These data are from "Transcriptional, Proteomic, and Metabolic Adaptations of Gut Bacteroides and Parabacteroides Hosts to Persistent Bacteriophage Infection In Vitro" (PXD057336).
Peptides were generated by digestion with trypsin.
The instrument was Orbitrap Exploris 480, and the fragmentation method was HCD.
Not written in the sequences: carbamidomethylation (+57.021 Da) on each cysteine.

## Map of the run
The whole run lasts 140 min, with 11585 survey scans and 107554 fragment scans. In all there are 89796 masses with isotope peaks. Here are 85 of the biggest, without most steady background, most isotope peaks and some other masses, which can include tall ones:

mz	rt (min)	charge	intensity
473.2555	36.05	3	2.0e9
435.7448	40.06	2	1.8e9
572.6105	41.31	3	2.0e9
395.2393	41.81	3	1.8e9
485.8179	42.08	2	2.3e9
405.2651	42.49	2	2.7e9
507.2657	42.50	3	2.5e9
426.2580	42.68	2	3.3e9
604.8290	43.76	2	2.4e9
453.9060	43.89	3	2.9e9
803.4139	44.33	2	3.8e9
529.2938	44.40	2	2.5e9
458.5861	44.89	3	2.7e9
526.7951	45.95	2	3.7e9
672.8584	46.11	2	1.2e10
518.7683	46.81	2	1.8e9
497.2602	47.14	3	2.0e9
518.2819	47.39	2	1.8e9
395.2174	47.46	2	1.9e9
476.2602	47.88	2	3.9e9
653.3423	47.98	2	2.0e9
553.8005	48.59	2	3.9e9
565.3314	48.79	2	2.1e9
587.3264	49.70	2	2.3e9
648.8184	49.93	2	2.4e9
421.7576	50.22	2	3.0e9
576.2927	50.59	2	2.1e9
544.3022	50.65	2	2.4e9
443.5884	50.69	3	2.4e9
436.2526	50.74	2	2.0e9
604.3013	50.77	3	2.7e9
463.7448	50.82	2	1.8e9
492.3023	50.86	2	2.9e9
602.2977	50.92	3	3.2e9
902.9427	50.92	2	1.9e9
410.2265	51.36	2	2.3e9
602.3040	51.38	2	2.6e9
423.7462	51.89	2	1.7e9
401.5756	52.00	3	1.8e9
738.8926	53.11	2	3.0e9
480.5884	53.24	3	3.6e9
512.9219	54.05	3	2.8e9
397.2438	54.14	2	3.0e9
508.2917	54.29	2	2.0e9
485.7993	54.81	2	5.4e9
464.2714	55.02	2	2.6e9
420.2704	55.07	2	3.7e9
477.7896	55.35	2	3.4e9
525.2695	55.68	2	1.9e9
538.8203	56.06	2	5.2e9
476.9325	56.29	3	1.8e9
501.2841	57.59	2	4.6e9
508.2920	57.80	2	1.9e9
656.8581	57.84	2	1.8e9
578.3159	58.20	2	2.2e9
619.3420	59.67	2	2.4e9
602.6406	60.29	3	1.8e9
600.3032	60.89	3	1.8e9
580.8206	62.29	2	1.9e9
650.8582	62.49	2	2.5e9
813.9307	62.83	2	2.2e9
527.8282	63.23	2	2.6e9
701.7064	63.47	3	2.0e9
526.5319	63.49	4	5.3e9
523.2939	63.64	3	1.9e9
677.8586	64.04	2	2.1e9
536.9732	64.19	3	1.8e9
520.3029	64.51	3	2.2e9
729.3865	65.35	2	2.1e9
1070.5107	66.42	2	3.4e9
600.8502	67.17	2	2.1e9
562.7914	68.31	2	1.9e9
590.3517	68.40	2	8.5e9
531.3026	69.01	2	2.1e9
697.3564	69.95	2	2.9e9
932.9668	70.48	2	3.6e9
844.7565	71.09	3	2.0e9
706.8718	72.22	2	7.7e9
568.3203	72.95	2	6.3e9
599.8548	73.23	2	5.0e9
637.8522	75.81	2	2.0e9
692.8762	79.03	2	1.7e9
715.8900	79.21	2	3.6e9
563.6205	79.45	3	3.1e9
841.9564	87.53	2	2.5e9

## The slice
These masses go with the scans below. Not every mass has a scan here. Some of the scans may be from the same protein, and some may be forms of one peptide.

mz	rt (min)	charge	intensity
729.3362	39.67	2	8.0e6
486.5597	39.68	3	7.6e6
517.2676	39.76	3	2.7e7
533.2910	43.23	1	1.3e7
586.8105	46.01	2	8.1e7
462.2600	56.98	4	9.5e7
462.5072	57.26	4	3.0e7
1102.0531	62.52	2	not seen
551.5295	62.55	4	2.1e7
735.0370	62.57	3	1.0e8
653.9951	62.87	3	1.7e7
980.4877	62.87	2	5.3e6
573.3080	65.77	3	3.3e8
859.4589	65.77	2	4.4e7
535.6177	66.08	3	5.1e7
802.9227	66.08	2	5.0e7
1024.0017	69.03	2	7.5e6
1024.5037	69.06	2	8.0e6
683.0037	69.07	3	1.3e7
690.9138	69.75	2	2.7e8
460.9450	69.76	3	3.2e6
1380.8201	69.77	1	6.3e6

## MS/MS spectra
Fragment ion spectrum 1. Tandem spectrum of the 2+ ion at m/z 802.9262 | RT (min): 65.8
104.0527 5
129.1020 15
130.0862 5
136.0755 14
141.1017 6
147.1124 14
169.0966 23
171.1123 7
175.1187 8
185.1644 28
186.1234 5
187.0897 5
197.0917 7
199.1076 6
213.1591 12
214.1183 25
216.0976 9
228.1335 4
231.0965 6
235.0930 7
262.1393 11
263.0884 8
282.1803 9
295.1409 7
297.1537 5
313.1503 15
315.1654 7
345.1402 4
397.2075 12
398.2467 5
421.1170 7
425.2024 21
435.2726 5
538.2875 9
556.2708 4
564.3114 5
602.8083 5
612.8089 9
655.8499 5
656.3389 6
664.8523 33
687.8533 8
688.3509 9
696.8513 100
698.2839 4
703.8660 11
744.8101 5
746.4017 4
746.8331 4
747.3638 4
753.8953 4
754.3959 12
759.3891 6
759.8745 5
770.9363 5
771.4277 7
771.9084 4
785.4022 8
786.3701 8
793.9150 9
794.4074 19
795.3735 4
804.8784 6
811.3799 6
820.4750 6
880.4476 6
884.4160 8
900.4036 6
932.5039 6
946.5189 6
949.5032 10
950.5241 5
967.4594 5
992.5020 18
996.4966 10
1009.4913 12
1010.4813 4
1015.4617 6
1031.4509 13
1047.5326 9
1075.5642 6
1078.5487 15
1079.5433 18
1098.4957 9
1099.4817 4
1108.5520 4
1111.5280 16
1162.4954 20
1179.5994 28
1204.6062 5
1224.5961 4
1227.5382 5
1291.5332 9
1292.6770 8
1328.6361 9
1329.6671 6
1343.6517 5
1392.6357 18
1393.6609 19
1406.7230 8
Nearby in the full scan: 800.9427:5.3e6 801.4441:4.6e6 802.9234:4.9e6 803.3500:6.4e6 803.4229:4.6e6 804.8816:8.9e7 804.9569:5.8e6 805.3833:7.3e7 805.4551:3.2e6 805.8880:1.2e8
Assignments: 171.1123 -> a2 | 175.1187 -> y1 | 199.1076 -> b2 | 295.1409 -> b3-H2O | 313.1503 -> b3 | 435.2726 -> y3 | 564.3114 -> y4 | 703.8660 -> y11++ | 754.3959 -> y12++ | 793.9150 -> precursor-H2O++ | 794.4074 -> precursor-NH3++ | 820.4750 -> y6 | 949.5032 -> y7 | 1078.5487 -> y8 | 1079.5433 -> y8 M+1 | 1179.5994 -> y9 | 1292.6770 -> y10 | 1406.7230 -> y11
Assignment: PTNLTEEQKELFR, probability 90%
Source protein: Curved DNA-binding protein (cbpA, A0A6N2VPQ7, Bacteroides intestinalis)

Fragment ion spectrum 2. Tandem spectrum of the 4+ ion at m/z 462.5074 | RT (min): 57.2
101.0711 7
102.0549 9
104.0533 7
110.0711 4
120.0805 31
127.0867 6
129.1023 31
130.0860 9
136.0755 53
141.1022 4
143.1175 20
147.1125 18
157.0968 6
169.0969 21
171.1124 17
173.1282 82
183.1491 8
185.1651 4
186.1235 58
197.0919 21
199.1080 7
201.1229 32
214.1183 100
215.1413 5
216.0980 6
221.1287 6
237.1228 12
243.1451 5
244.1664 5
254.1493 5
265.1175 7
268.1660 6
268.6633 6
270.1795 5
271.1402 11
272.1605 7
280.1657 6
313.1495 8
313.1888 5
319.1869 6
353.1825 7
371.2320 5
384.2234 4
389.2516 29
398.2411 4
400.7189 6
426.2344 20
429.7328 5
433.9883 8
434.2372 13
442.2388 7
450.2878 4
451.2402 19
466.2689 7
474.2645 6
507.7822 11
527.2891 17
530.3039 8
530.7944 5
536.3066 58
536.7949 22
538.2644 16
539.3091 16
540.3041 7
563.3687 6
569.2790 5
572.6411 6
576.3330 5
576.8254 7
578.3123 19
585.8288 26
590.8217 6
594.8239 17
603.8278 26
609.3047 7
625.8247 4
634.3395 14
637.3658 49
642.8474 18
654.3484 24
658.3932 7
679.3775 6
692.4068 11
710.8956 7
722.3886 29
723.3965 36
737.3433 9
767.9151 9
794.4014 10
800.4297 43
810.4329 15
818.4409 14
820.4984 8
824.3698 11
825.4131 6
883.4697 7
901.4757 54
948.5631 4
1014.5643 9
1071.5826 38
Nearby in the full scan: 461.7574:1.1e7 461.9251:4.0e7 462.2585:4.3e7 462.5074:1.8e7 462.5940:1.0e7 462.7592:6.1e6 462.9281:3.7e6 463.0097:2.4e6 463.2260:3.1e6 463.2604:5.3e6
Assignments: 101.0711 -> Imm-Q | 102.0549 -> Imm-E | 120.0805 -> Imm-F | 129.1023 -> y1-H2O | 130.0860 -> y1-NH3 | 147.1125 -> y1 | 183.1491 -> a2 | 398.2411 -> a4 | 426.2344 -> b4 | 433.9883 -> y14++++ | 434.2372 -> y14++++ M+1 | 450.2878 -> y3 | 466.2689 -> y7-NH3++ | 474.2645 -> y11+++ | 530.3039 -> y8-H2O++ | 530.7944 -> y8-NH3++ | 539.3091 -> b5 | 563.3687 -> y4 | 578.3123 -> y14+++ | 594.8239 -> y9-H2O++ | 603.8278 -> y9++ | 654.3484 -> y10++ | 692.4068 -> y5 | 710.8956 -> y11++ | 767.9151 -> y12++ | 818.4409 -> y13++ | 820.4984 -> y6 | 948.5631 -> y7
Assignment: LPTNLTEEQKELFRK with an M+1 precursor, probability 99%
Source protein: Curved DNA-binding protein (cbpA, A0A6N2VPQ7, Bacteroides intestinalis)

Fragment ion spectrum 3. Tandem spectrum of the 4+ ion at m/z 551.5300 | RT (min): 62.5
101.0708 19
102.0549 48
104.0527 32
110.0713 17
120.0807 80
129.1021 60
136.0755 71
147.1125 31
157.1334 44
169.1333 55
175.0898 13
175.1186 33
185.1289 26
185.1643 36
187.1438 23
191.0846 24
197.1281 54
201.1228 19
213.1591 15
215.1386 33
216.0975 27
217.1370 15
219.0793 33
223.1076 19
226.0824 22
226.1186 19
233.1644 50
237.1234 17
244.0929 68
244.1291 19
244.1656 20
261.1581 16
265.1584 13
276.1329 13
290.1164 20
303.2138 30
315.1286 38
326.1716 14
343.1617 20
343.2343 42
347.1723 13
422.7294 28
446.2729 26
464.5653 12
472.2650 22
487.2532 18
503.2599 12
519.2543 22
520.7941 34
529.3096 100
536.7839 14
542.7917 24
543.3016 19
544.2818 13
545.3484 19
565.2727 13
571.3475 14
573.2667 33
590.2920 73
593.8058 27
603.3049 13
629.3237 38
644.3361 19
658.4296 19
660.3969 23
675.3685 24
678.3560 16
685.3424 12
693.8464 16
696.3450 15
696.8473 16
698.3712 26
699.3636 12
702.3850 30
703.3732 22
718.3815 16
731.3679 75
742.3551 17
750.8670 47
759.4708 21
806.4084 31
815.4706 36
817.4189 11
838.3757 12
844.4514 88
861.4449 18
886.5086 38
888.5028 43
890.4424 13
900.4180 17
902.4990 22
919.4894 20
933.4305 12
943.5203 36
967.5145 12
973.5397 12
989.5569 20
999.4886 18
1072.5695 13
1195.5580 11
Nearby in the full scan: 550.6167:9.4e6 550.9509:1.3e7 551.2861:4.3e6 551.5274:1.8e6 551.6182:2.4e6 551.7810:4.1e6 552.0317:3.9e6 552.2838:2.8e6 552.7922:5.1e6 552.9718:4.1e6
Assignments: 101.0708 -> Imm-Q | 102.0549 -> Imm-E | 120.0807 -> Imm-F | 175.1186 -> y1 | 226.1186 -> b2-H2O | 244.1291 -> b2 | 265.1584 -> y4++ | 303.2138 -> y2 | 315.1286 -> internal NEA | 343.1617 -> internal NEV | 347.1723 -> internal FQA | 422.7294 -> y7++ | 472.2650 -> y8++ | 519.2543 -> b4 | 529.3096 -> y4 | 536.7839 -> y9++ | 573.2667 -> b5-NH3 | 590.2920 -> b5 | 593.8058 -> y10++ | 629.3237 -> y11++ | 644.3361 -> y5 | 693.8464 -> y12++ | 703.3732 -> b6 | 731.3679 -> y6 | 742.3551 -> y13-NH3++ | 750.8670 -> y13++ | 817.4189 -> b7 | 844.4514 -> y7 | 943.5203 -> y8 | 999.4886 -> b9-H2O | 1072.5695 -> y9
Assignment: DKFQAINEANEVLSDPEKR, probability 98%
Source protein: Curved DNA-binding protein (cbpA, A0A6N2VPQ7, Bacteroides intestinalis)

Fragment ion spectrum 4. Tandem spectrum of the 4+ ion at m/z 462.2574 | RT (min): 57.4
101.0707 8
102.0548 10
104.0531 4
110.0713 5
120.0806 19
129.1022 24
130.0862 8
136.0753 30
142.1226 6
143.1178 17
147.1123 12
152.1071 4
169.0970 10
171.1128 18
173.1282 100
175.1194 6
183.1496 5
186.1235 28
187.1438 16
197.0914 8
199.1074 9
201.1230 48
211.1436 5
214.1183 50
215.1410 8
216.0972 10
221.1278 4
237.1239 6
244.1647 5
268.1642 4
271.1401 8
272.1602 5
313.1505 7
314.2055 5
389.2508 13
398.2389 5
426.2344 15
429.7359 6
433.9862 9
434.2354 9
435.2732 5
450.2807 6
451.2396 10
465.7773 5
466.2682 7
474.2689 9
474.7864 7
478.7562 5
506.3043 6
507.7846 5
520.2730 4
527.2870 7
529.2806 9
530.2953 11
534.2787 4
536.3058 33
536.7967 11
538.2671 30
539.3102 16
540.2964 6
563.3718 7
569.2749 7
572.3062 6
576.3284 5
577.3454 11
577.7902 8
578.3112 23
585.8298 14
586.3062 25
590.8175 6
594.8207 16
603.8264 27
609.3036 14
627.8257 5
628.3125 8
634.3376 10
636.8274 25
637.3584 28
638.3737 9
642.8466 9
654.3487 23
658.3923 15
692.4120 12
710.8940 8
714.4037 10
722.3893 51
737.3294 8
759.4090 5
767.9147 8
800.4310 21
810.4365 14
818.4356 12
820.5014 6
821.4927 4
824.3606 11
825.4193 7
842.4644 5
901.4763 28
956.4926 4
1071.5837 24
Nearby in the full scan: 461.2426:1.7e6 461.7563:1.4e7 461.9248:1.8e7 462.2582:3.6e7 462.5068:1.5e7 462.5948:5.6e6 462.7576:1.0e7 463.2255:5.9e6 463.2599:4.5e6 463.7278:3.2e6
Assignments: 101.0707 -> Imm-Q | 102.0548 -> Imm-E | 120.0806 -> Imm-F | 129.1022 -> y1-H2O | 130.0862 -> y1-NH3 | 147.1123 -> y1 | 183.1496 -> a2 | 211.1436 -> b2 | 313.1505 -> internal PTN | 398.2389 -> a4 | 426.2344 -> b4 | 433.9862 -> y14++++ | 434.2354 -> y14++++ M+1 | 450.2807 -> y3 | 465.7773 -> y7-H2O++ | 466.2682 -> y7-NH3++ | 474.2689 -> y11+++ | 474.7864 -> y7++ | 530.2953 -> y8-H2O++ | 563.3718 -> y4 | 578.3112 -> y14+++ | 594.8207 -> y9-H2O++ | 603.8264 -> y9++ | 654.3487 -> y10++ | 692.4120 -> y5 | 710.8940 -> y11++ | 759.4090 -> y12-NH3++ | 767.9147 -> y12++ | 818.4356 -> y13++ | 820.5014 -> y6
Assignment: LPTNLTEEQKELFRK, probability 99%
Source protein: Curved DNA-binding protein (cbpA, A0A6N2VPQ7, Bacteroides intestinalis)
Probably mixed in: VNVGLTYTFGGKK, 3+, precursor 461.93. Ions: 214.1183 -> b2 | 389.2508 -> y4 | 800.4310 -> y7 | 901.4763 -> y8 | 1071.5837 -> y10

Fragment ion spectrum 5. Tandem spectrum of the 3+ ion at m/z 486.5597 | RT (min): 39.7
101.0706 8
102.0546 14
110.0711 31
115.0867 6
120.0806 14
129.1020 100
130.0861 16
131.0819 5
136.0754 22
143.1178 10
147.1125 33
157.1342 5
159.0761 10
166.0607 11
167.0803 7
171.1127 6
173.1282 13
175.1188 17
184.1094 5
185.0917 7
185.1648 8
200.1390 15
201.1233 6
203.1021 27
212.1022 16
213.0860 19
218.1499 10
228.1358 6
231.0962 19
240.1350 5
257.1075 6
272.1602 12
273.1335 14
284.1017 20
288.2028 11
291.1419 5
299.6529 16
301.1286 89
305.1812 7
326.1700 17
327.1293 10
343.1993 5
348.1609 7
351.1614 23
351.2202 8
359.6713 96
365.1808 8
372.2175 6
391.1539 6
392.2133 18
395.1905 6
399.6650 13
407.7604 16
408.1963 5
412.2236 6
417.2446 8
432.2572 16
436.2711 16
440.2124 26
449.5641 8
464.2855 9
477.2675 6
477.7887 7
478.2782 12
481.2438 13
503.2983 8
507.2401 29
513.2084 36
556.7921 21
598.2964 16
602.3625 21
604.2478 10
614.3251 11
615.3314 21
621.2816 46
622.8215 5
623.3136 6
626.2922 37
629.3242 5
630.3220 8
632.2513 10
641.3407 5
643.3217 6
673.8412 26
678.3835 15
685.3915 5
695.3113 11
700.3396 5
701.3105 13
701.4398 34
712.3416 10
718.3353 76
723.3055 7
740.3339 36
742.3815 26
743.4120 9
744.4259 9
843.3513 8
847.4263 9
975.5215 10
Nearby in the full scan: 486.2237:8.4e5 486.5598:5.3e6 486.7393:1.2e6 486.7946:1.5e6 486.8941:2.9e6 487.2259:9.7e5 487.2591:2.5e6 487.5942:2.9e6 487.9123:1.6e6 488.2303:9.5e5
Assignments: 110.0711 -> Imm-H | 129.1020 -> y1-H2O | 130.0861 -> y1-NH3 | 131.0819 -> internal SA-CO | 136.0754 -> Imm-Y | 147.1125 -> y1 | 159.0761 -> internal SA | 184.1094 -> internal NP-CO | 185.0917 -> internal PD-CO | 200.1390 -> y2-H2O | 201.1233 -> y2-NH3 | 212.1022 -> internal NP | 213.0860 -> internal PD | 218.1499 -> y2 | 228.1358 -> internal LN | 257.1075 -> b4++ | 273.1335 -> a2 | 301.1286 -> b2 | 305.1812 -> y3 | 326.1700 -> internal PDL | 327.1293 -> internal PND | 351.1614 -> y7-NH3++ | 359.6713 -> y7++ | 392.2133 -> y4 | 440.2124 -> internal PDLN | 507.2401 -> y5 | 513.2084 -> b4 | 598.2964 -> a5 | 621.2816 -> y6 | 626.2922 -> b5 | 701.3105 -> y7-NH3 | 712.3416 -> a6 | 718.3353 -> y7 | 723.3055 -> b6-NH3 | 740.3339 -> b6
Assignment: YHPDLNPNDSSAK, probability 99%
Source protein: Curved DNA-binding protein (cbpA, A0A6N2VPQ7, Bacteroides intestinalis)
Probably mixed in: ISFHKENTASIGR, 3+, precursor 487.26. Ions: 175.1188 -> y1 | 432.2572 -> y4 | 742.3815 -> b6 | 847.4263 -> y8 | 975.5215 -> y9

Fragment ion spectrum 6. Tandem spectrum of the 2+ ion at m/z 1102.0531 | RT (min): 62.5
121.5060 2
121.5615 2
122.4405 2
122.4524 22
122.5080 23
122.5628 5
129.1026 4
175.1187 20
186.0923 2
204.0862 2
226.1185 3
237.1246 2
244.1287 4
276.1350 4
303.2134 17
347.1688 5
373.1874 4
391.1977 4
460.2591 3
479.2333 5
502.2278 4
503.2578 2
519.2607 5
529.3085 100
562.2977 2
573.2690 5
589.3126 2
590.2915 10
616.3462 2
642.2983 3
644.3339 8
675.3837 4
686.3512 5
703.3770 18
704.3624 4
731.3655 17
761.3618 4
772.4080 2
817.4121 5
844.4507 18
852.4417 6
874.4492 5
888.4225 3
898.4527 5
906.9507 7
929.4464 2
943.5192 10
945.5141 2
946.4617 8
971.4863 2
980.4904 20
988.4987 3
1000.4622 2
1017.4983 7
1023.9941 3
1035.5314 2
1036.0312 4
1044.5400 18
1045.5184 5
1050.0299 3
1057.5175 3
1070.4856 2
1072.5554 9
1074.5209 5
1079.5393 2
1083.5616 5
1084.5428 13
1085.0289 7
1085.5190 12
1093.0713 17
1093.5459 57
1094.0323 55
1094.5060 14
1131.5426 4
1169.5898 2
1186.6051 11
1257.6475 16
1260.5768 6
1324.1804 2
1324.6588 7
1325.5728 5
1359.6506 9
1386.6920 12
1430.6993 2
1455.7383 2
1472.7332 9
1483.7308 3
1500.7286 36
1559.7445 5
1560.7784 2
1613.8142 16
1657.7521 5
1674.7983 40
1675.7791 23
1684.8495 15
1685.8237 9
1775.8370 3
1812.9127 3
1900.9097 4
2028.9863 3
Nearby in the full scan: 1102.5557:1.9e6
The same neutral mass as scan 3, in a different charge state and at about the same time. The peaks in common include that scan's y1, y2, y4, y5, y6, y7, y8 and y9.
Assignments: 175.1187 -> y1 | 226.1185 -> b2-H2O | 244.1287 -> b2 | 276.1350 -> internal FQ | 303.2134 -> y2 | 347.1688 -> internal FQA | 373.1874 -> b3-H2O | 391.1977 -> b3 | 502.2278 -> b4-NH3 | 519.2607 -> b4 | 529.3085 -> y4 | 562.2977 -> a5 | 573.2690 -> b5-NH3 | 590.2915 -> b5 | 644.3339 -> y5 | 675.3837 -> a6 | 686.3512 -> b6-NH3 | 703.3770 -> b6 | 731.3655 -> y6 | 817.4121 -> b7 | 844.4507 -> y7 | 898.4527 -> y16-NH3++ | 906.9507 -> y16++ | 943.5192 -> y8 | 946.4617 -> b8 | 971.4863 -> y17-H2O++ | 980.4904 -> y17++ | 1000.4622 -> b9-NH3 | 1017.4983 -> b9 | 1035.5314 -> y18-H2O++ | 1036.0312 -> y18-NH3++ | 1044.5400 -> y18++ | 1072.5554 -> y9 | 1093.5459 -> precursor-NH3++ | 1131.5426 -> b10 | 1169.5898 -> y10-NH3 | 1186.6051 -> y10 | 1257.6475 -> y11 | 1260.5768 -> b11 | 1359.6506 -> b12 | 1386.6920 -> y12 | 1472.7332 -> b13 | 1500.7286 -> y13 | 1613.8142 -> y14 | 1657.7521 -> b15-NH3 | 1674.7983 -> b15 | 1684.8495 -> y15 | 1812.9127 -> y16 | 2028.9863 -> b18
Assignment: DKFQAINEANEVLSDPEKR, probability 99%
Source protein: Curved DNA-binding protein (cbpA, A0A6N2VPQ7, Bacteroides intestinalis)
Probably mixed in: GTSALTDEENNQIKDEVWR, 2+, precursor 1103.02. Ions: 589.3126 -> y4 | 945.5141 -> y7 | 1430.6993 -> y11 | 1559.7445 -> y12

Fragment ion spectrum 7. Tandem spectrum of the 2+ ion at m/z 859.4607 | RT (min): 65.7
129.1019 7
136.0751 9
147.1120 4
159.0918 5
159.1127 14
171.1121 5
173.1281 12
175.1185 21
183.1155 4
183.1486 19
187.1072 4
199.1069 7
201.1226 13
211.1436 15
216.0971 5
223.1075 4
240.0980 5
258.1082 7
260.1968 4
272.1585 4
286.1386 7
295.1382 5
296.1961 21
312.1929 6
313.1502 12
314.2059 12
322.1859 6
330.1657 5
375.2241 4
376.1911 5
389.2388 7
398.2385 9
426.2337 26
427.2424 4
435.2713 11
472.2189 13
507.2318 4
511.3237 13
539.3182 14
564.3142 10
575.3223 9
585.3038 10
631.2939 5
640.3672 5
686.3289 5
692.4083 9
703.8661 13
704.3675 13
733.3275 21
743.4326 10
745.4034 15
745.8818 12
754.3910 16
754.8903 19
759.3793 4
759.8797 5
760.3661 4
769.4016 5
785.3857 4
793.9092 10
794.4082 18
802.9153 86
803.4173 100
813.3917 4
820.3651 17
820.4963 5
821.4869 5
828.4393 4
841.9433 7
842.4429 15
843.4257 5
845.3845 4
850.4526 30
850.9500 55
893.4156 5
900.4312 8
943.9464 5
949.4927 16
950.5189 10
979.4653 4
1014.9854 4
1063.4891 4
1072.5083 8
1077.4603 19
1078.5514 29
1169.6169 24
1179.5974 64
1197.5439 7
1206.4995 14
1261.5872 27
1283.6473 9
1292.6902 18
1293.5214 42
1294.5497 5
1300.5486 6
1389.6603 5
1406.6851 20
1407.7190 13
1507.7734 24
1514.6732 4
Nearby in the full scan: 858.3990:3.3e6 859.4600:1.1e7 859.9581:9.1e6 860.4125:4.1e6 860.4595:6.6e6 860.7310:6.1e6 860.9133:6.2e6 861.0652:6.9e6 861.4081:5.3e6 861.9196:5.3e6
Against scan 1, the neutral mass is about 113.07 Da heavier. The peaks in common include scan 1's y1, y3, y4, y8, y9, y10, y11++ and y12++.
Assignments: 175.1185 -> y1 | 183.1486 -> a2 | 199.1069 -> internal PT | 211.1436 -> b2 | 216.0971 -> internal TN | 240.0980 -> internal EQ-H2O | 258.1082 -> internal EQ | 295.1382 -> internal PTN-H2O | 312.1929 -> b3 | 313.1502 -> internal PTN | 322.1859 -> y2 | 398.2385 -> a4 | 426.2337 -> b4 | 435.2713 -> y3 | 511.3237 -> a5 | 539.3182 -> b5 | 564.3142 -> y4 | 640.3672 -> b6 | 692.4083 -> y5 | 703.8661 -> y11++ | 704.3675 -> y11++ M+1 | 745.8818 -> y12-NH3++ | 754.3910 -> y12++ | 754.8903 -> y12++ M+1 | 769.4016 -> b7 | 793.9092 -> y13-H2O++ | 794.4082 -> y13-NH3++ | 802.9153 -> y13++ | 803.4173 -> y13++ M+1 | 850.4526 -> precursor-H2O++ | 850.9500 -> precursor-NH3++ | 1078.5514 -> y8 | 1179.5974 -> y9 | 1283.6473 -> b11 | 1292.6902 -> y10 | 1507.7734 -> y12
Assignment: LPTNLTEEQKELFR, probability 99%
Source protein: Curved DNA-binding protein (cbpA, A0A6N2VPQ7, Bacteroides intestinalis)
Probably mixed in: IGTYNPNTNPATVDLK, 2+, precursor 859.45. Ions: 147.1120 -> y1 | 171.1121 -> b2 | 260.1968 -> y2 | 272.1585 -> b3 | 375.2241 -> y3 | 743.4326 -> y7 | 760.3661 -> b7 | 1072.5083 -> b10 | 1169.6169 -> y11

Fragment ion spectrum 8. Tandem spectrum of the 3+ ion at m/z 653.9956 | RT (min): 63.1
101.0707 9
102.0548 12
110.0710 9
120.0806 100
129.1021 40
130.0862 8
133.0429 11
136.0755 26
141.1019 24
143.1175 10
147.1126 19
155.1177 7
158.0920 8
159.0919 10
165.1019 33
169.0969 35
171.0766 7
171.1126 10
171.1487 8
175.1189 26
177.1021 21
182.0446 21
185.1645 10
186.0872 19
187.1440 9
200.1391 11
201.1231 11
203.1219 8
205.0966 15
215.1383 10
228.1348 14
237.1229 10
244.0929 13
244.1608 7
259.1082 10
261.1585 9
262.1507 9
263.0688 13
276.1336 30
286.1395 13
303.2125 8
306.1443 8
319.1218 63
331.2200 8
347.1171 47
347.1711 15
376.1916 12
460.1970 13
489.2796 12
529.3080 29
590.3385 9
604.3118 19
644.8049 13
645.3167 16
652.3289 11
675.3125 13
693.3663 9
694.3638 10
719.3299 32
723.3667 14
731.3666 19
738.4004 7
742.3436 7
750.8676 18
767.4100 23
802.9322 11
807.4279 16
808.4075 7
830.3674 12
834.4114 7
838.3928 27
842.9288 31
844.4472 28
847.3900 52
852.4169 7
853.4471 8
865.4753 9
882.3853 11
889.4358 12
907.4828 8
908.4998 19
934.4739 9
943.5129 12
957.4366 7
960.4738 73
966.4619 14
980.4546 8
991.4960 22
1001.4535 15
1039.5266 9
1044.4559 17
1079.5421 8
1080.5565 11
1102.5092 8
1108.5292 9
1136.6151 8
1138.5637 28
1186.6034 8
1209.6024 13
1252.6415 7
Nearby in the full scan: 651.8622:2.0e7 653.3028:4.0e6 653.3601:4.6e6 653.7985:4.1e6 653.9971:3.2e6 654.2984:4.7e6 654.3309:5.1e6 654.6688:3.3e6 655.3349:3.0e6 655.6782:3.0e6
Relative to scan 3, this peptide measures about 243.13 Da lighter. Shared peaks include scan 3's y1, y2, y4, y6, y7, y8 and y13++. Moved by the same mass: scan 3's b4 to 276.1336 (b2 here), b5 to 347.1711 (b3 here).
Assignments: 101.0707 -> Imm-Q | 102.0548 -> Imm-E | 120.0806 -> Imm-F | 158.0920 -> y1-NH3 | 175.1189 -> y1 | 259.1082 -> b2-NH3 | 276.1336 -> b2 | 303.2125 -> y2 | 347.1711 -> b3 | 529.3080 -> y4 | 731.3666 -> y6 | 750.8676 -> y13++ | 834.4114 -> y15-NH3++ | 842.9288 -> y15++ | 844.4472 -> y7 | 943.5129 -> y8 | 1186.6034 -> y10
Assignment: FQAINEANEVLSDPEKR, probability 99%
Source protein: Curved DNA-binding protein (cbpA, A0A6N2VPQ7, Bacteroides intestinalis)

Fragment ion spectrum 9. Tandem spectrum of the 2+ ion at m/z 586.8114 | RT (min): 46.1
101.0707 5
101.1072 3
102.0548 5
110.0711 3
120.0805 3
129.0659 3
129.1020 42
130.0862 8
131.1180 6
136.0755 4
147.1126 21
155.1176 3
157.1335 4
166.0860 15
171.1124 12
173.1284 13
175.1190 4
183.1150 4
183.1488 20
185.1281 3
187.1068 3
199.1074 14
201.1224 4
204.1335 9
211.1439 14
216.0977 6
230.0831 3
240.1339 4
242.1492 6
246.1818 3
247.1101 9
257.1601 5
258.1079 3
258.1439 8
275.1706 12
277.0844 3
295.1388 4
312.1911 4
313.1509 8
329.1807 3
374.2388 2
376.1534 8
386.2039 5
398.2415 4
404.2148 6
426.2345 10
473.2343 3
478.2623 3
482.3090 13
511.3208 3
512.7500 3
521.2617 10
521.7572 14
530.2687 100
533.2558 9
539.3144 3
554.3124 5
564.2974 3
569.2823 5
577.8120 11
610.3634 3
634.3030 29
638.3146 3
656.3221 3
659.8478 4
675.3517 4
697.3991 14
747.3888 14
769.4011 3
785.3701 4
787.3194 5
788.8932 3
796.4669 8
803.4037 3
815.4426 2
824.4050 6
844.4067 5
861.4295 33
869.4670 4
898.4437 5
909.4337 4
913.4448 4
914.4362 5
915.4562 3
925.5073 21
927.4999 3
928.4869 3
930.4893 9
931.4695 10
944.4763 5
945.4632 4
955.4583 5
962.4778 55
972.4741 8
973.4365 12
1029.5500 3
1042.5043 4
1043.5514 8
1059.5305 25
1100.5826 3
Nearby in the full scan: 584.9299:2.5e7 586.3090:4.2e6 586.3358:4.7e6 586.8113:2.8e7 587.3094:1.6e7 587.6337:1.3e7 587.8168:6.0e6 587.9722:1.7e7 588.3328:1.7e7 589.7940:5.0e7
Compared with scan 7, this peptide measures about 545.30 Da lighter. Shared peaks include that scan's b2, b3, b4, b5 and b7. Shifted by that mass: that scan's y5 to 147.1126 (y1 here), y8 to 533.2558 (y4 here), y9 to 634.3030 (y5 here), y10 to 747.3888 (y6 here), y12 to 962.4778 (y8 here).
Assignments: 101.0707 -> Imm-Q | 101.1072 -> Imm-K | 102.0548 -> Imm-E | 129.1020 -> y1-H2O | 130.0862 -> y1-NH3 | 147.1126 -> y1 | 171.1124 -> internal PT-CO | 183.1488 -> a2 | 199.1074 -> internal PT | 211.1439 -> b2 | 216.0977 -> internal TN | 257.1601 -> y2-H2O | 258.1079 -> internal EQ | 258.1439 -> y2-NH3 | 275.1706 -> y2 | 295.1388 -> internal PTN-H2O | 312.1911 -> b3 | 313.1509 -> internal PTN | 329.1807 -> internal TNL | 386.2039 -> y3-H2O | 398.2415 -> a4 | 404.2148 -> y3 | 426.2345 -> b4 | 473.2343 -> y8-NH3++ | 511.3208 -> a5 | 521.2617 -> y9-H2O++ | 521.7572 -> y9-NH3++ | 530.2687 -> y9++ | 533.2558 -> y4 | 539.3144 -> b5 | 634.3030 -> y5 | 656.3221 -> internal PTNLTE | 747.3888 -> y6 | 769.4011 -> b7 | 844.4067 -> y7-NH3 | 861.4295 -> y7 | 898.4437 -> b8 | 962.4778 -> y8 | 1042.5043 -> y9-NH3 | 1059.5305 -> y9
Assignment: LPTNLTEEQK, probability 99%
Source protein: Curved DNA-binding protein (cbpA, A0A6N2VPQ7, Bacteroides intestinalis)
Probably mixed in: VM[+15.9949]EVSQPPIR, 2+, precursor 586.31. Ions: 175.1190 -> y1 | 247.1101 -> b2 | 376.1534 -> b3 | 482.3090 -> y4 | 610.3634 -> y5 | 697.3991 -> y6 | 796.4669 -> y7 | 925.5073 -> y8

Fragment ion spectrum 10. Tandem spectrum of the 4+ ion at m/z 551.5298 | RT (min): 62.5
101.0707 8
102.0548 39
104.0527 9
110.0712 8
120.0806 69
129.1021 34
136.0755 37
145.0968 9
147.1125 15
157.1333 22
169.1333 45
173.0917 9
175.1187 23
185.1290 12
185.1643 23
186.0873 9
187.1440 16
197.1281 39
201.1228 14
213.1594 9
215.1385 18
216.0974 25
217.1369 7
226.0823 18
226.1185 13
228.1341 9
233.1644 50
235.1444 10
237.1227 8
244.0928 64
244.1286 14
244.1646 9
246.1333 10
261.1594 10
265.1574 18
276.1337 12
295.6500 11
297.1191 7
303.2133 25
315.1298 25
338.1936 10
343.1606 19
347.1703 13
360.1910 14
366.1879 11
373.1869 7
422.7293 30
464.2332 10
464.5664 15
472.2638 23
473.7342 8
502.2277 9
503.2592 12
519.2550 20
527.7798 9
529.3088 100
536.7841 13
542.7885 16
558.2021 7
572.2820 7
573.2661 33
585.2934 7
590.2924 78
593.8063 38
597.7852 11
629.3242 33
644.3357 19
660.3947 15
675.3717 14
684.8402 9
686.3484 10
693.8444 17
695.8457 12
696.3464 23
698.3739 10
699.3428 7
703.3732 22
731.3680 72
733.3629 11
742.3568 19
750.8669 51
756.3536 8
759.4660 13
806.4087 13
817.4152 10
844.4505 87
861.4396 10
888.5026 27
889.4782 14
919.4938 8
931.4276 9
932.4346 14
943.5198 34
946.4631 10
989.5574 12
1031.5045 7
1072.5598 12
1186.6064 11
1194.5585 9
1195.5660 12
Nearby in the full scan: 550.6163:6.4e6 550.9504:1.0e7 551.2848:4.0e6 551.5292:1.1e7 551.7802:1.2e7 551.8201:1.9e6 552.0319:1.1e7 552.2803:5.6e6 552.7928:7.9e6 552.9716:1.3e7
The same precursor as scan 3 and at about the same time. Recurring here: that scan's y8, y8++, y9, y9++, y10++, y11++, y12++ and y13++.
Assignments: 101.0707 -> Imm-Q | 102.0548 -> Imm-E | 120.0806 -> Imm-F | 157.1333 -> internal AI-CO | 175.1187 -> y1 | 185.1290 -> internal AI | 185.1643 -> internal VL-CO | 186.0873 -> internal AN | 201.1228 -> internal LS | 213.1594 -> internal VL | 216.0974 -> internal NE-CO | 226.0823 -> internal NE-H2O | 226.1185 -> b2-H2O | 228.1341 -> internal IN | 244.0928 -> internal NE | 244.1286 -> b2 | 265.1574 -> y4++ | 276.1337 -> internal FQ | 295.6500 -> b5++ | 297.1191 -> internal NEA-H2O | 303.2133 -> y2 | 315.1298 -> internal NEA | 343.1606 -> internal NEV | 347.1703 -> internal FQA | 366.1879 -> y6++ | 373.1869 -> b3-H2O | 422.7293 -> y7++ | 472.2638 -> y8++ | 473.7342 -> b8++ | 502.2277 -> b4-NH3 | 519.2550 -> b4 | 527.7798 -> y9-H2O++ | 529.3088 -> y4 | 536.7841 -> y9++ | 572.2820 -> b5-H2O | 573.2661 -> b5-NH3 | 585.2934 -> y10-NH3++ | 590.2924 -> b5 | 593.8063 -> y10++ | 629.3242 -> y11++ | 644.3357 -> y5 | 684.8402 -> y12-H2O++ | 686.3484 -> b6-NH3 | 693.8444 -> y12++ | 703.3732 -> b6 | 731.3680 -> y6 | 742.3568 -> y13-NH3++ | 750.8669 -> y13++ | 817.4152 -> b7 | 844.4505 -> y7 | 943.5198 -> y8 | 946.4631 -> b8 | 1072.5598 -> y9 | 1186.6064 -> y10
Assignment: DKFQAINEANEVLSDPEKR, probability 99%
Source protein: Curved DNA-binding protein (cbpA, A0A6N2VPQ7, Bacteroides intestinalis)

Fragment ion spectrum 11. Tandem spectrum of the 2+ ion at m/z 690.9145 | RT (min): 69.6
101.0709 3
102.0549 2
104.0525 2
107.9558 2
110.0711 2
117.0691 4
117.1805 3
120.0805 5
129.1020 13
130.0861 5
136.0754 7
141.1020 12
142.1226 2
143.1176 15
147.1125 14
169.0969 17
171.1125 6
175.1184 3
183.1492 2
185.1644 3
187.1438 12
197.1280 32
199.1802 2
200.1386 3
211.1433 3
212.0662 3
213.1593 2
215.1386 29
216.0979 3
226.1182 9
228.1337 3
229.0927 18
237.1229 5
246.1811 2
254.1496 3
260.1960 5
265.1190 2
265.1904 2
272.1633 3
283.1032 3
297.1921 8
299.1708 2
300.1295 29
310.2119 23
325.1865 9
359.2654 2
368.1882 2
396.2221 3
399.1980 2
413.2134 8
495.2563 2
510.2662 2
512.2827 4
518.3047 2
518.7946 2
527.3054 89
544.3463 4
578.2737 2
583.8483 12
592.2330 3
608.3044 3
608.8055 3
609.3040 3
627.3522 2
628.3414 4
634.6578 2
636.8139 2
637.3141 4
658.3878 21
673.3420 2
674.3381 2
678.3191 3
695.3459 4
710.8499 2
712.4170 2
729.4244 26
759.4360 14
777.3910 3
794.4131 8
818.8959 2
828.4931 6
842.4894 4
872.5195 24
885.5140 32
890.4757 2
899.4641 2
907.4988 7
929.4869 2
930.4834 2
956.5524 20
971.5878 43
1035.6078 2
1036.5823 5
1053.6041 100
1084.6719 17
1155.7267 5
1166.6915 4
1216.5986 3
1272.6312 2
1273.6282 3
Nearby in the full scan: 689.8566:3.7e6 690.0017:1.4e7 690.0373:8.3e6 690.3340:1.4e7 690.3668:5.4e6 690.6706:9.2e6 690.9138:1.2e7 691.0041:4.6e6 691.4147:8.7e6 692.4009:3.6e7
Assignments: 101.0709 -> Imm-Q | 129.1020 -> y1-H2O | 130.0861 -> y1-NH3 | 141.1020 -> internal PA-CO | 143.1176 -> internal VA-CO | 147.1125 -> y1 | 169.0969 -> internal PA | 171.1125 -> internal VA | 183.1492 -> internal IP-CO | 185.1644 -> internal VI-CO | 187.1438 -> a2 | 197.1280 -> b2-H2O | 200.1386 -> internal QV-CO | 211.1433 -> internal IP | 213.1593 -> internal VI | 215.1386 -> b2 | 226.1182 -> internal PAG | 228.1337 -> internal QV | 260.1960 -> y2 | 299.1708 -> internal AGVA | 300.1295 -> internal NGQ | 310.2119 -> b3-H2O | 325.1865 -> internal PAGV | 359.2654 -> y3 | 396.2221 -> internal PAGVA | 399.1980 -> internal NGQV | 510.2662 -> internal PAGVAN | 518.7946 -> y11-NH3++ | 527.3054 -> y11++ | 544.3463 -> y5 | 583.8483 -> y12++ | 658.3878 -> y6 | 729.4244 -> y7 | 828.4931 -> y8 | 885.5140 -> y9 | 956.5524 -> y10 | 1036.5823 -> y11-NH3 | 1053.6041 -> y11 | 1166.6915 -> y12
Assignment: ITIPAGVANGQVIK, probability 99%
Source protein: Curved DNA-binding protein (cbpA, A0A6N2VPQ7, Bacteroides intestinalis)

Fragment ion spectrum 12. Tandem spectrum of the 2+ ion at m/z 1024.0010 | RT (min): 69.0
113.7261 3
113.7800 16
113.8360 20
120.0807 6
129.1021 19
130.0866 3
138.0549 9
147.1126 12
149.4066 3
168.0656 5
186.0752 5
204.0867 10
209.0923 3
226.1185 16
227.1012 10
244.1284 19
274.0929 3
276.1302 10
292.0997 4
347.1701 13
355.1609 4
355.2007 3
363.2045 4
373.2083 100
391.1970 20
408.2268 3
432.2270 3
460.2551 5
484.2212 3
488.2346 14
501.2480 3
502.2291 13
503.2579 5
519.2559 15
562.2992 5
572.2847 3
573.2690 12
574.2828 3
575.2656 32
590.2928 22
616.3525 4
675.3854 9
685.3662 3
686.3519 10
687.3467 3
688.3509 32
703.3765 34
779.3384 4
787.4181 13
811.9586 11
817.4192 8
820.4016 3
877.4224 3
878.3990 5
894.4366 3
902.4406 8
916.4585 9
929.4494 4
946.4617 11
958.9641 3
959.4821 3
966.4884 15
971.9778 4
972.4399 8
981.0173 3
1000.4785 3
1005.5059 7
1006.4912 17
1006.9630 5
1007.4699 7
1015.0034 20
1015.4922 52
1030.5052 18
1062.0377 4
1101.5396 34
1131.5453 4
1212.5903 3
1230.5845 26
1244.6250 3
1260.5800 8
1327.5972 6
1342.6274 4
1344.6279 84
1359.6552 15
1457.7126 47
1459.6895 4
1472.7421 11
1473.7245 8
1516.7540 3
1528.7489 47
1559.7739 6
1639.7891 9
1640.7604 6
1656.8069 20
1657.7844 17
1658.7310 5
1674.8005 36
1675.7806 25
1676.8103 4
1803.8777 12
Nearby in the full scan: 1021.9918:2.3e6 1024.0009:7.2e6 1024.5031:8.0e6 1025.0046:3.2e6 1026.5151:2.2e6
Relative to scan 10, this peptide measures about 156.10 Da lighter. Shared peaks include that scan's b2, b4, b5, b6, b7 and b8. Shifted by that mass: scan 10's y2 to 147.1126 (y1 here), y4 to 373.2083 (y3 here), y5 to 488.2346 (y4 here), y6 to 575.2656 (y5 here), y7 to 688.3509 (y6 here).
Assignments: 120.0807 -> Imm-F | 129.1021 -> y1-H2O | 130.0866 -> y1-NH3 | 147.1126 -> y1 | 226.1185 -> b2-H2O | 227.1012 -> b2-NH3 | 244.1284 -> b2 | 347.1701 -> internal FQA | 355.2007 -> y3-H2O | 363.2045 -> a3 | 373.2083 -> y3 | 391.1970 -> b3 | 460.2551 -> internal FQAI | 488.2346 -> y4 | 501.2480 -> b4-H2O | 502.2291 -> b4-NH3 | 519.2559 -> b4 | 562.2992 -> a5 | 572.2847 -> b5-H2O | 573.2690 -> b5-NH3 | 575.2656 -> y5 | 590.2928 -> b5 | 675.3854 -> a6 | 685.3662 -> b6-H2O | 686.3519 -> b6-NH3 | 688.3509 -> y6 | 703.3765 -> b6 | 787.4181 -> y7 | 817.4192 -> b7 | 820.4016 -> y15-NH3++ | 877.4224 -> b16-H2O++ | 902.4406 -> y16++ | 916.4585 -> y8 | 946.4617 -> b8 | 966.4884 -> y17++ | 1000.4785 -> b9-NH3 | 1015.0034 -> precursor-H2O++ | 1015.4922 -> precursor-NH3++ | 1030.5052 -> y9 | 1101.5396 -> y10 | 1131.5453 -> b10 | 1230.5845 -> y11 | 1260.5800 -> b11 | 1327.5972 -> y12-NH3 | 1342.6274 -> b12-NH3 | 1344.6279 -> y12 | 1359.6552 -> b12 | 1457.7126 -> y13 | 1472.7421 -> b13 | 1528.7489 -> y14 | 1559.7739 -> b14 | 1639.7891 -> y15-NH3 | 1656.8069 -> y15 | 1674.8005 -> b15 | 1803.8777 -> y16
Assignment: DKFQAINEANEVLSDPEK, probability 99%
Source protein: Curved DNA-binding protein (cbpA, A0A6N2VPQ7, Bacteroides intestinalis)

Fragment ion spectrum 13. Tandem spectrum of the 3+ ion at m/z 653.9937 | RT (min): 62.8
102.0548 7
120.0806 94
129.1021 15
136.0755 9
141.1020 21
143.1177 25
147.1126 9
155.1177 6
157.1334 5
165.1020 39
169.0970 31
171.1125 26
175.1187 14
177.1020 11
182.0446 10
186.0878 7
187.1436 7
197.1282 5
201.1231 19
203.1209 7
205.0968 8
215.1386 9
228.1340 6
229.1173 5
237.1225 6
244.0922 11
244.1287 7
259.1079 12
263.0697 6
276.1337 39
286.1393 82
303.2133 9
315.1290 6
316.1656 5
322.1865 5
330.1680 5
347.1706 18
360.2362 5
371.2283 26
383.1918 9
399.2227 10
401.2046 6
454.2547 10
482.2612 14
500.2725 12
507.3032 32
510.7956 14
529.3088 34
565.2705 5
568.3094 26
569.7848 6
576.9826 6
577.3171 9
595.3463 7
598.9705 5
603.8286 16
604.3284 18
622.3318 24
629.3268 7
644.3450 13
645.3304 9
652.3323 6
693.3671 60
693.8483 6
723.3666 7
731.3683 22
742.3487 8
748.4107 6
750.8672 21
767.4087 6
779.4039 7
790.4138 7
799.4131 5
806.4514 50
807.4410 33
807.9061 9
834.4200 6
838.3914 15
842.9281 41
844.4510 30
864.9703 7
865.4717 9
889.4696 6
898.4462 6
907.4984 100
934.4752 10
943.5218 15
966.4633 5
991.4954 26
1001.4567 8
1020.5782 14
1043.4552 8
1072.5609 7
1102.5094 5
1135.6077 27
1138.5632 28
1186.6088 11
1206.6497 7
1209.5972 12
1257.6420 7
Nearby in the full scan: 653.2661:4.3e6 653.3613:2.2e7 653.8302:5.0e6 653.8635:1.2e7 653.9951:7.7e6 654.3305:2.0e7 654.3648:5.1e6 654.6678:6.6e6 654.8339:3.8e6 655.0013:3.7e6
Same precursor as scan 8 and at about the same time. Shared peaks include that scan's y2, y4, y6, y7, y8, y10, y13++ and y15++.
Assignments: 102.0548 -> Imm-E | 120.0806 -> Imm-F | 175.1187 -> y1 | 259.1079 -> b2-NH3 | 276.1337 -> b2 | 303.2133 -> y2 | 315.1290 -> internal NEA | 347.1706 -> b3 | 529.3088 -> y4 | 629.3268 -> y11++ | 693.8483 -> y12++ | 731.3683 -> y6 | 742.3487 -> y13-NH3++ | 750.8672 -> y13++ | 834.4200 -> y15-NH3++ | 842.9281 -> y15++ | 844.4510 -> y7 | 898.4462 -> y16-NH3++ | 943.5218 -> y8 | 1072.5609 -> y9 | 1186.6088 -> y10 | 1257.6420 -> y11
Assignment: FQAINEANEVLSDPEKR, probability 99%
Source protein: Curved DNA-binding protein (cbpA, A0A6N2VPQ7, Bacteroides intestinalis)
Probably mixed in: GFTYDAGADYVK, 2+, precursor 653.80. Ions: 147.1126 -> y1 | 205.0968 -> b2 | 652.3323 -> y6 | 723.3666 -> y7 | 838.3914 -> y8 | 1001.4567 -> y9 | 1102.5094 -> y10

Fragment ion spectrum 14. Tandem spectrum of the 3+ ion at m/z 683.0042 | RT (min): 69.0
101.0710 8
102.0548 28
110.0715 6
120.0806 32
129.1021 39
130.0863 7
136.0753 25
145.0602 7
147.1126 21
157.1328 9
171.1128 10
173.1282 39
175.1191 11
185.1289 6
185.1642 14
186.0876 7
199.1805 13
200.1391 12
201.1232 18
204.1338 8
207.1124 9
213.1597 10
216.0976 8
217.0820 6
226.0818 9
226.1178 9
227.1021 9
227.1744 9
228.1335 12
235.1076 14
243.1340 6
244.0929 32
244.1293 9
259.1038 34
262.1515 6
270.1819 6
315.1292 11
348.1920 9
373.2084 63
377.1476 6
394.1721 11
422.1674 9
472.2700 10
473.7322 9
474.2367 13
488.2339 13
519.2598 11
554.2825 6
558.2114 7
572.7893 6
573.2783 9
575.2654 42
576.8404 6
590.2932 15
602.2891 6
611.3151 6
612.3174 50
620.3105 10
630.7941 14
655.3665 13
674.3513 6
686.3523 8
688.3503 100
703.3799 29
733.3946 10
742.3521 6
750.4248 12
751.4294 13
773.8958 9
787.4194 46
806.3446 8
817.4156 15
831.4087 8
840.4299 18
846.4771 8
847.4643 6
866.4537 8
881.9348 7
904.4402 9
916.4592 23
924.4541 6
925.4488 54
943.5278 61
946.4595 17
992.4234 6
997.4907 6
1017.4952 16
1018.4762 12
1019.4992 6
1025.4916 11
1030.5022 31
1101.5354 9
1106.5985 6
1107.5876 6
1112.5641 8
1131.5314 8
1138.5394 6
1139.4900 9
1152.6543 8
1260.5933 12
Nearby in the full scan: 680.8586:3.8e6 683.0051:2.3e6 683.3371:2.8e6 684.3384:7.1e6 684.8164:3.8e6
The same neutral mass as scan 12, at another charge and at about the same time. Shared peaks include scan 12's y3, y4, y5, y6, y7, y8, y9 and y10.
Assignments: 101.0710 -> Imm-Q | 102.0548 -> Imm-E | 120.0806 -> Imm-F | 129.1021 -> y1-H2O | 130.0863 -> y1-NH3 | 147.1126 -> y1 | 226.1178 -> b2-H2O | 227.1021 -> b2-NH3 | 244.1293 -> b2 | 315.1292 -> internal NEA | 373.2084 -> y3 | 473.7322 -> b8++ | 488.2339 -> y4 | 519.2598 -> b4 | 575.2654 -> y5 | 590.2932 -> b5 | 630.7941 -> b11++ | 686.3523 -> b6-NH3 | 688.3503 -> y6 | 703.3799 -> b6 | 787.4194 -> y7 | 817.4156 -> b7 | 916.4592 -> y8 | 946.4595 -> b8 | 1017.4952 -> b9 | 1030.5022 -> y9 | 1101.5354 -> y10 | 1131.5314 -> b10 | 1260.5933 -> b11
Assignment: DKFQAINEANEVLSDPEK, probability 99%
Source protein: Curved DNA-binding protein (cbpA, A0A6N2VPQ7, Bacteroides intestinalis)

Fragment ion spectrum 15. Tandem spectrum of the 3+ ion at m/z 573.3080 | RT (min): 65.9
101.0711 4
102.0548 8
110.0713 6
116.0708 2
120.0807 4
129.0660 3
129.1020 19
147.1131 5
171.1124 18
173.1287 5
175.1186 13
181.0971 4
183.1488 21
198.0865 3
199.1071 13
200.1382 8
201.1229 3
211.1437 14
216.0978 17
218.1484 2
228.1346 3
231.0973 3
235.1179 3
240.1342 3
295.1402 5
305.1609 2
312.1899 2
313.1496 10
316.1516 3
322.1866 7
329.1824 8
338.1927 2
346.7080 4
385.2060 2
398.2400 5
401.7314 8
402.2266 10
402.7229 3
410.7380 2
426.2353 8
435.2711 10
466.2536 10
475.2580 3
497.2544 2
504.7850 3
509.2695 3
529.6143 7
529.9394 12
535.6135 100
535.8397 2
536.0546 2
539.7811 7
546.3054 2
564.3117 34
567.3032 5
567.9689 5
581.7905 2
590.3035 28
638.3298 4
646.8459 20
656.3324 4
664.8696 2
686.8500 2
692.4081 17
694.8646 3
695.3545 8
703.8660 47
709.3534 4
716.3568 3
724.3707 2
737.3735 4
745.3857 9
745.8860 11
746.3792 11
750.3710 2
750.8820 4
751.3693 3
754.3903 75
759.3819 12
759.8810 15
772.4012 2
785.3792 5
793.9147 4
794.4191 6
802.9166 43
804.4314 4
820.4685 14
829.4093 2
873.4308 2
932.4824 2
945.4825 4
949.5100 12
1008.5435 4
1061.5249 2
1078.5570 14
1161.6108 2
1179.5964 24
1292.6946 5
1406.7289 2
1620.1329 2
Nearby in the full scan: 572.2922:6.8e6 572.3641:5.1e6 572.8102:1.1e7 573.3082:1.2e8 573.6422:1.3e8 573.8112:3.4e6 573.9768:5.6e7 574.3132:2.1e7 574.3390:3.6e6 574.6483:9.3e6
The same neutral mass as scan 7, in a different charge state and at about the same time. Shared peaks include that scan's y4, y5, y8, y9, y10, y11++, y12++ and y13++.
Assignments: 101.0711 -> Imm-Q | 102.0548 -> Imm-E | 120.0807 -> Imm-F | 171.1124 -> internal PT-CO | 175.1186 -> y1 | 181.0971 -> internal PT-H2O | 183.1488 -> a2 | 198.0865 -> internal TN-H2O | 199.1071 -> internal PT | 200.1382 -> internal NL-CO | 211.1437 -> b2 | 216.0978 -> internal TN | 228.1346 -> internal NL | 231.0973 -> internal TE | 295.1402 -> internal PTN-H2O | 305.1609 -> y2-NH3 | 312.1899 -> b3 | 313.1496 -> internal PTN | 322.1866 -> y2 | 329.1824 -> internal TNL | 338.1927 -> y5-NH3++ | 346.7080 -> y5++ | 398.2400 -> a4 | 401.7314 -> y6-H2O++ | 402.2266 -> y6-NH3++ | 410.7380 -> y6++ | 426.2353 -> b4 | 435.2711 -> y3 | 466.2536 -> y7-H2O++ | 475.2580 -> y7++ | 535.6135 -> y13+++ | 539.7811 -> y8++ | 546.3054 -> y4-H2O | 564.3117 -> y4 | 567.3032 -> precursor-H2O+++ | 581.7905 -> y9-NH3++ | 590.3035 -> y9++ | 638.3298 -> y10-NH3++ | 646.8459 -> y10++ | 692.4081 -> y5 | 694.8646 -> y11-H2O++ | 695.3545 -> y11-NH3++ | 703.8660 -> y11++ | 745.3857 -> y12-H2O++ | 745.8860 -> y12-H2O++ M+1 | 754.3903 -> y12++ | 772.4012 -> b13++ | 793.9147 -> y13-H2O++ | 794.4191 -> y13-H2O++ M+1 | 802.9166 -> y13++ | 820.4685 -> y6 | 932.4824 -> y7-NH3 | 949.5100 -> y7 | 1061.5249 -> y8-NH3 | 1078.5570 -> y8 | 1179.5964 -> y9 | 1292.6946 -> y10 | 1406.7289 -> y11
Assignment: LPTNLTEEQKELFR, probability 99%
Source protein: Curved DNA-binding protein (cbpA, A0A6N2VPQ7, Bacteroides intestinalis)

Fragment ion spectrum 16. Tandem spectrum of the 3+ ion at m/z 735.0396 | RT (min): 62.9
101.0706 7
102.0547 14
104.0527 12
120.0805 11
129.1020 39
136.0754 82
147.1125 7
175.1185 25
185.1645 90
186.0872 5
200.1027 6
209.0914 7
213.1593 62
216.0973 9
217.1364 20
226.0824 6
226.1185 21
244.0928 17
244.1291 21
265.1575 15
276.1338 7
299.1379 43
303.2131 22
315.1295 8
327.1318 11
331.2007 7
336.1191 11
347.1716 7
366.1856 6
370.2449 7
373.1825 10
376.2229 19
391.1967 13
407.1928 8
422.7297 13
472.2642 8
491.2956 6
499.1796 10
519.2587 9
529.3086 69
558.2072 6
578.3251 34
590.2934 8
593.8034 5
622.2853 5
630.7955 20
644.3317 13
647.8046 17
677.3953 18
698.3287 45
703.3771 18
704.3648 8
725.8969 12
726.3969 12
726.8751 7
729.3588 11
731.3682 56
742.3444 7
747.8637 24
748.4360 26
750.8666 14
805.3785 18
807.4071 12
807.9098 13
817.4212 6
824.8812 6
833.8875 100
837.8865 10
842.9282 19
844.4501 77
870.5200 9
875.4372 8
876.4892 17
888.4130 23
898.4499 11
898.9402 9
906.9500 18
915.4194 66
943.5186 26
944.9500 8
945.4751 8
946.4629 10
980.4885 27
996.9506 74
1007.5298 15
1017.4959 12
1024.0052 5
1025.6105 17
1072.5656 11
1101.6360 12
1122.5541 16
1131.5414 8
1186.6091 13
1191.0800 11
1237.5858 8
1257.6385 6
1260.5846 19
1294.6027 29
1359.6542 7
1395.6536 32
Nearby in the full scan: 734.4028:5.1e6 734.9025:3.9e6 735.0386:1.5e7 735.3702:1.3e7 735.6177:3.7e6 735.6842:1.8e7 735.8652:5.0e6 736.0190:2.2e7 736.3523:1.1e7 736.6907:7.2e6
Same neutral mass as scan 6, in a different charge state and at about the same time. Recurring here: scan 6's y6, y7, y8, y9, y10, y11, y16++ and y17++.
Assignments: 101.0706 -> Imm-Q | 102.0547 -> Imm-E | 120.0805 -> Imm-F | 175.1185 -> y1 | 226.1185 -> b2-H2O | 244.1291 -> b2 | 265.1575 -> y4++ | 303.2131 -> y2 | 315.1295 -> internal NEA | 347.1716 -> internal FQA | 366.1856 -> y6++ | 373.1825 -> b3-H2O | 391.1967 -> b3 | 422.7297 -> y7++ | 472.2642 -> y8++ | 519.2587 -> b4 | 529.3086 -> y4 | 590.2934 -> b5 | 593.8034 -> y10++ | 622.2853 -> b11-NH3++ | 630.7955 -> b11++ | 644.3317 -> y5 | 703.3771 -> b6 | 729.3588 -> precursor-NH3+++ | 731.3682 -> y6 | 750.8666 -> y13++ | 807.4071 -> y14++ | 807.9098 -> y14++ M+1 | 817.4212 -> b7 | 842.9282 -> y15++ | 844.4501 -> y7 | 898.4499 -> y16-NH3++ | 906.9500 -> y16++ | 943.5186 -> y8 | 946.4629 -> b8 | 980.4885 -> y17++ | 1017.4959 -> b9 | 1072.5656 -> y9 | 1131.5414 -> b10 | 1186.6091 -> y10 | 1257.6385 -> y11 | 1260.5846 -> b11 | 1359.6542 -> b12
Assignment: DKFQAINEANEVLSDPEKR, probability 99%
Source protein: Curved DNA-binding protein (cbpA, A0A6N2VPQ7, Bacteroides intestinalis)
Probably mixed in: LVYYGDVTGDDMQAVSSTKR, 3+, precursor 735.69. Ions: 213.1593 -> b2 | 376.2229 -> b3 | 491.2956 -> y4 | 578.3251 -> y5 | 677.3953 -> y6 | 876.4892 -> y8 | 1007.5298 -> y9 | 1122.5541 -> y10 | 1237.5858 -> y11 | 1294.6027 -> y12 | 1395.6536 -> y13

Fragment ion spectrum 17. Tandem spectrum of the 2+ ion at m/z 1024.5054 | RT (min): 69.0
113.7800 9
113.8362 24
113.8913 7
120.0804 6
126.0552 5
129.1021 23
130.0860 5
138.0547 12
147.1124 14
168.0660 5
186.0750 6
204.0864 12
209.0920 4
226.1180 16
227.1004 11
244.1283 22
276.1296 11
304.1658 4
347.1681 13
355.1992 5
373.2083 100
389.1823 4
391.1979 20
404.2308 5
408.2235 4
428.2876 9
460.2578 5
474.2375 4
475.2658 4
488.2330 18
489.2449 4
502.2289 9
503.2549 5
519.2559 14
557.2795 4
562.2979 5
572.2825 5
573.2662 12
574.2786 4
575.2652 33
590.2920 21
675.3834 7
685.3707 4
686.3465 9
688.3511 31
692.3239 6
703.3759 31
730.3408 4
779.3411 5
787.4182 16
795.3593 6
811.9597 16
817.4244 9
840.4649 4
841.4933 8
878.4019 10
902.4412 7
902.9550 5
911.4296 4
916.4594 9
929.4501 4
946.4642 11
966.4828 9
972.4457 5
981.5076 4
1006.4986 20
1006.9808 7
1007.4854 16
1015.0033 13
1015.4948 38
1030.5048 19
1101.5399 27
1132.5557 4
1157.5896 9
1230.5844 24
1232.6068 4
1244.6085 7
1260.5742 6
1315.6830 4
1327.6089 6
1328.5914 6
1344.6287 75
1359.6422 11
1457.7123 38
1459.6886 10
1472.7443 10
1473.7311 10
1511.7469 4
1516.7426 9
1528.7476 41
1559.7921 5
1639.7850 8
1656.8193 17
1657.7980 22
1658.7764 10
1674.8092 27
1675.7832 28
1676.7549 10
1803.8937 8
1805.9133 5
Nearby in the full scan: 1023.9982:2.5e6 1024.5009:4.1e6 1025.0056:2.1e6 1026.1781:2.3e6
Assignments: 120.0804 -> Imm-F | 129.1021 -> y1-H2O | 130.0860 -> y1-NH3 | 147.1124 -> y1 | 226.1180 -> b2-H2O | 227.1004 -> b2-NH3 | 244.1283 -> b2 | 355.1992 -> y3-H2O | 373.2083 -> y3 | 391.1979 -> b3 | 404.2308 -> internal KFQ | 460.2578 -> internal FQAI | 475.2658 -> internal KFQA | 488.2330 -> y4 | 502.2289 -> b4-NH3 | 519.2559 -> b4 | 562.2979 -> a5 | 572.2825 -> b5-H2O | 573.2662 -> b5-NH3 | 575.2652 -> y5 | 590.2920 -> b5 | 675.3834 -> a6 | 685.3707 -> b6-H2O | 686.3465 -> b6-NH3 | 688.3511 -> y6 | 703.3759 -> b6 | 787.4182 -> y7 | 817.4244 -> b7 | 902.4412 -> y16++ | 916.4594 -> y8 | 946.4642 -> b8 | 966.4828 -> y17++ | 1015.0033 -> precursor-H2O++ | 1015.4948 -> precursor-NH3++ | 1030.5048 -> y9 | 1101.5399 -> y10 | 1230.5844 -> y11 | 1260.5742 -> b11 | 1327.6089 -> y12-NH3 | 1344.6287 -> y12 | 1359.6422 -> b12 | 1457.7123 -> y13 | 1472.7443 -> b13 | 1528.7476 -> y14 | 1639.7850 -> y15-NH3 | 1656.8193 -> y15 | 1674.8092 -> b15 | 1803.8937 -> y16
Assignment: DKFQAINEANEVLSDPEK with an M+1 precursor, probability 99%
Source protein: Curved DNA-binding protein (cbpA, A0A6N2VPQ7, Bacteroides intestinalis)

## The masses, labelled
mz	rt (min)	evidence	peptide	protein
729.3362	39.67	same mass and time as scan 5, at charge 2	YHPDLNPNDSSAK	cbpA
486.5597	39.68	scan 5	YHPDLNPNDSSAK	cbpA
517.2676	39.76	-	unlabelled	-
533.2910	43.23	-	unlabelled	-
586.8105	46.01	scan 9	LPTNLTEEQK	cbpA
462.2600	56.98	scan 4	LPTNLTEEQKELFRK	cbpA
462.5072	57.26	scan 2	LPTNLTEEQKELFRK with an M+1 precursor	cbpA
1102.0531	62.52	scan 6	DKFQAINEANEVLSDPEKR	cbpA
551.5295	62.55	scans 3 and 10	DKFQAINEANEVLSDPEKR	cbpA
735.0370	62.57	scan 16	DKFQAINEANEVLSDPEKR	cbpA
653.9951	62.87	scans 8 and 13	FQAINEANEVLSDPEKR	cbpA
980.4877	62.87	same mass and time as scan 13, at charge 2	FQAINEANEVLSDPEKR	cbpA
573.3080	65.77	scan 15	LPTNLTEEQKELFR	cbpA
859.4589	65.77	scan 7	LPTNLTEEQKELFR	cbpA
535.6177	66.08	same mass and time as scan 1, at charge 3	PTNLTEEQKELFR	cbpA
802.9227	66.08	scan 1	PTNLTEEQKELFR	cbpA
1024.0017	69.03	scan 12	DKFQAINEANEVLSDPEK	cbpA
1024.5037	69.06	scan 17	DKFQAINEANEVLSDPEK with an M+1 precursor	cbpA
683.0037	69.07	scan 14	DKFQAINEANEVLSDPEK	cbpA
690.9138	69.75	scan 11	ITIPAGVANGQVIK	cbpA
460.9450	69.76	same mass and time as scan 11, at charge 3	ITIPAGVANGQVIK	cbpA
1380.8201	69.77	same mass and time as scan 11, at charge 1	ITIPAGVANGQVIK	cbpA

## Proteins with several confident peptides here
- Scans 1, 2, 3, 4, 5, 6, 7, 8, 9, 10, 11, 12, 13, 14, 15, 16 and 17: 9 peptides of Curved DNA-binding protein (cbpA, A0A6N2VPQ7, Bacteroides intestinalis). These scans cover residues 32-63, 181-194 and 297-311 of its 316 residues.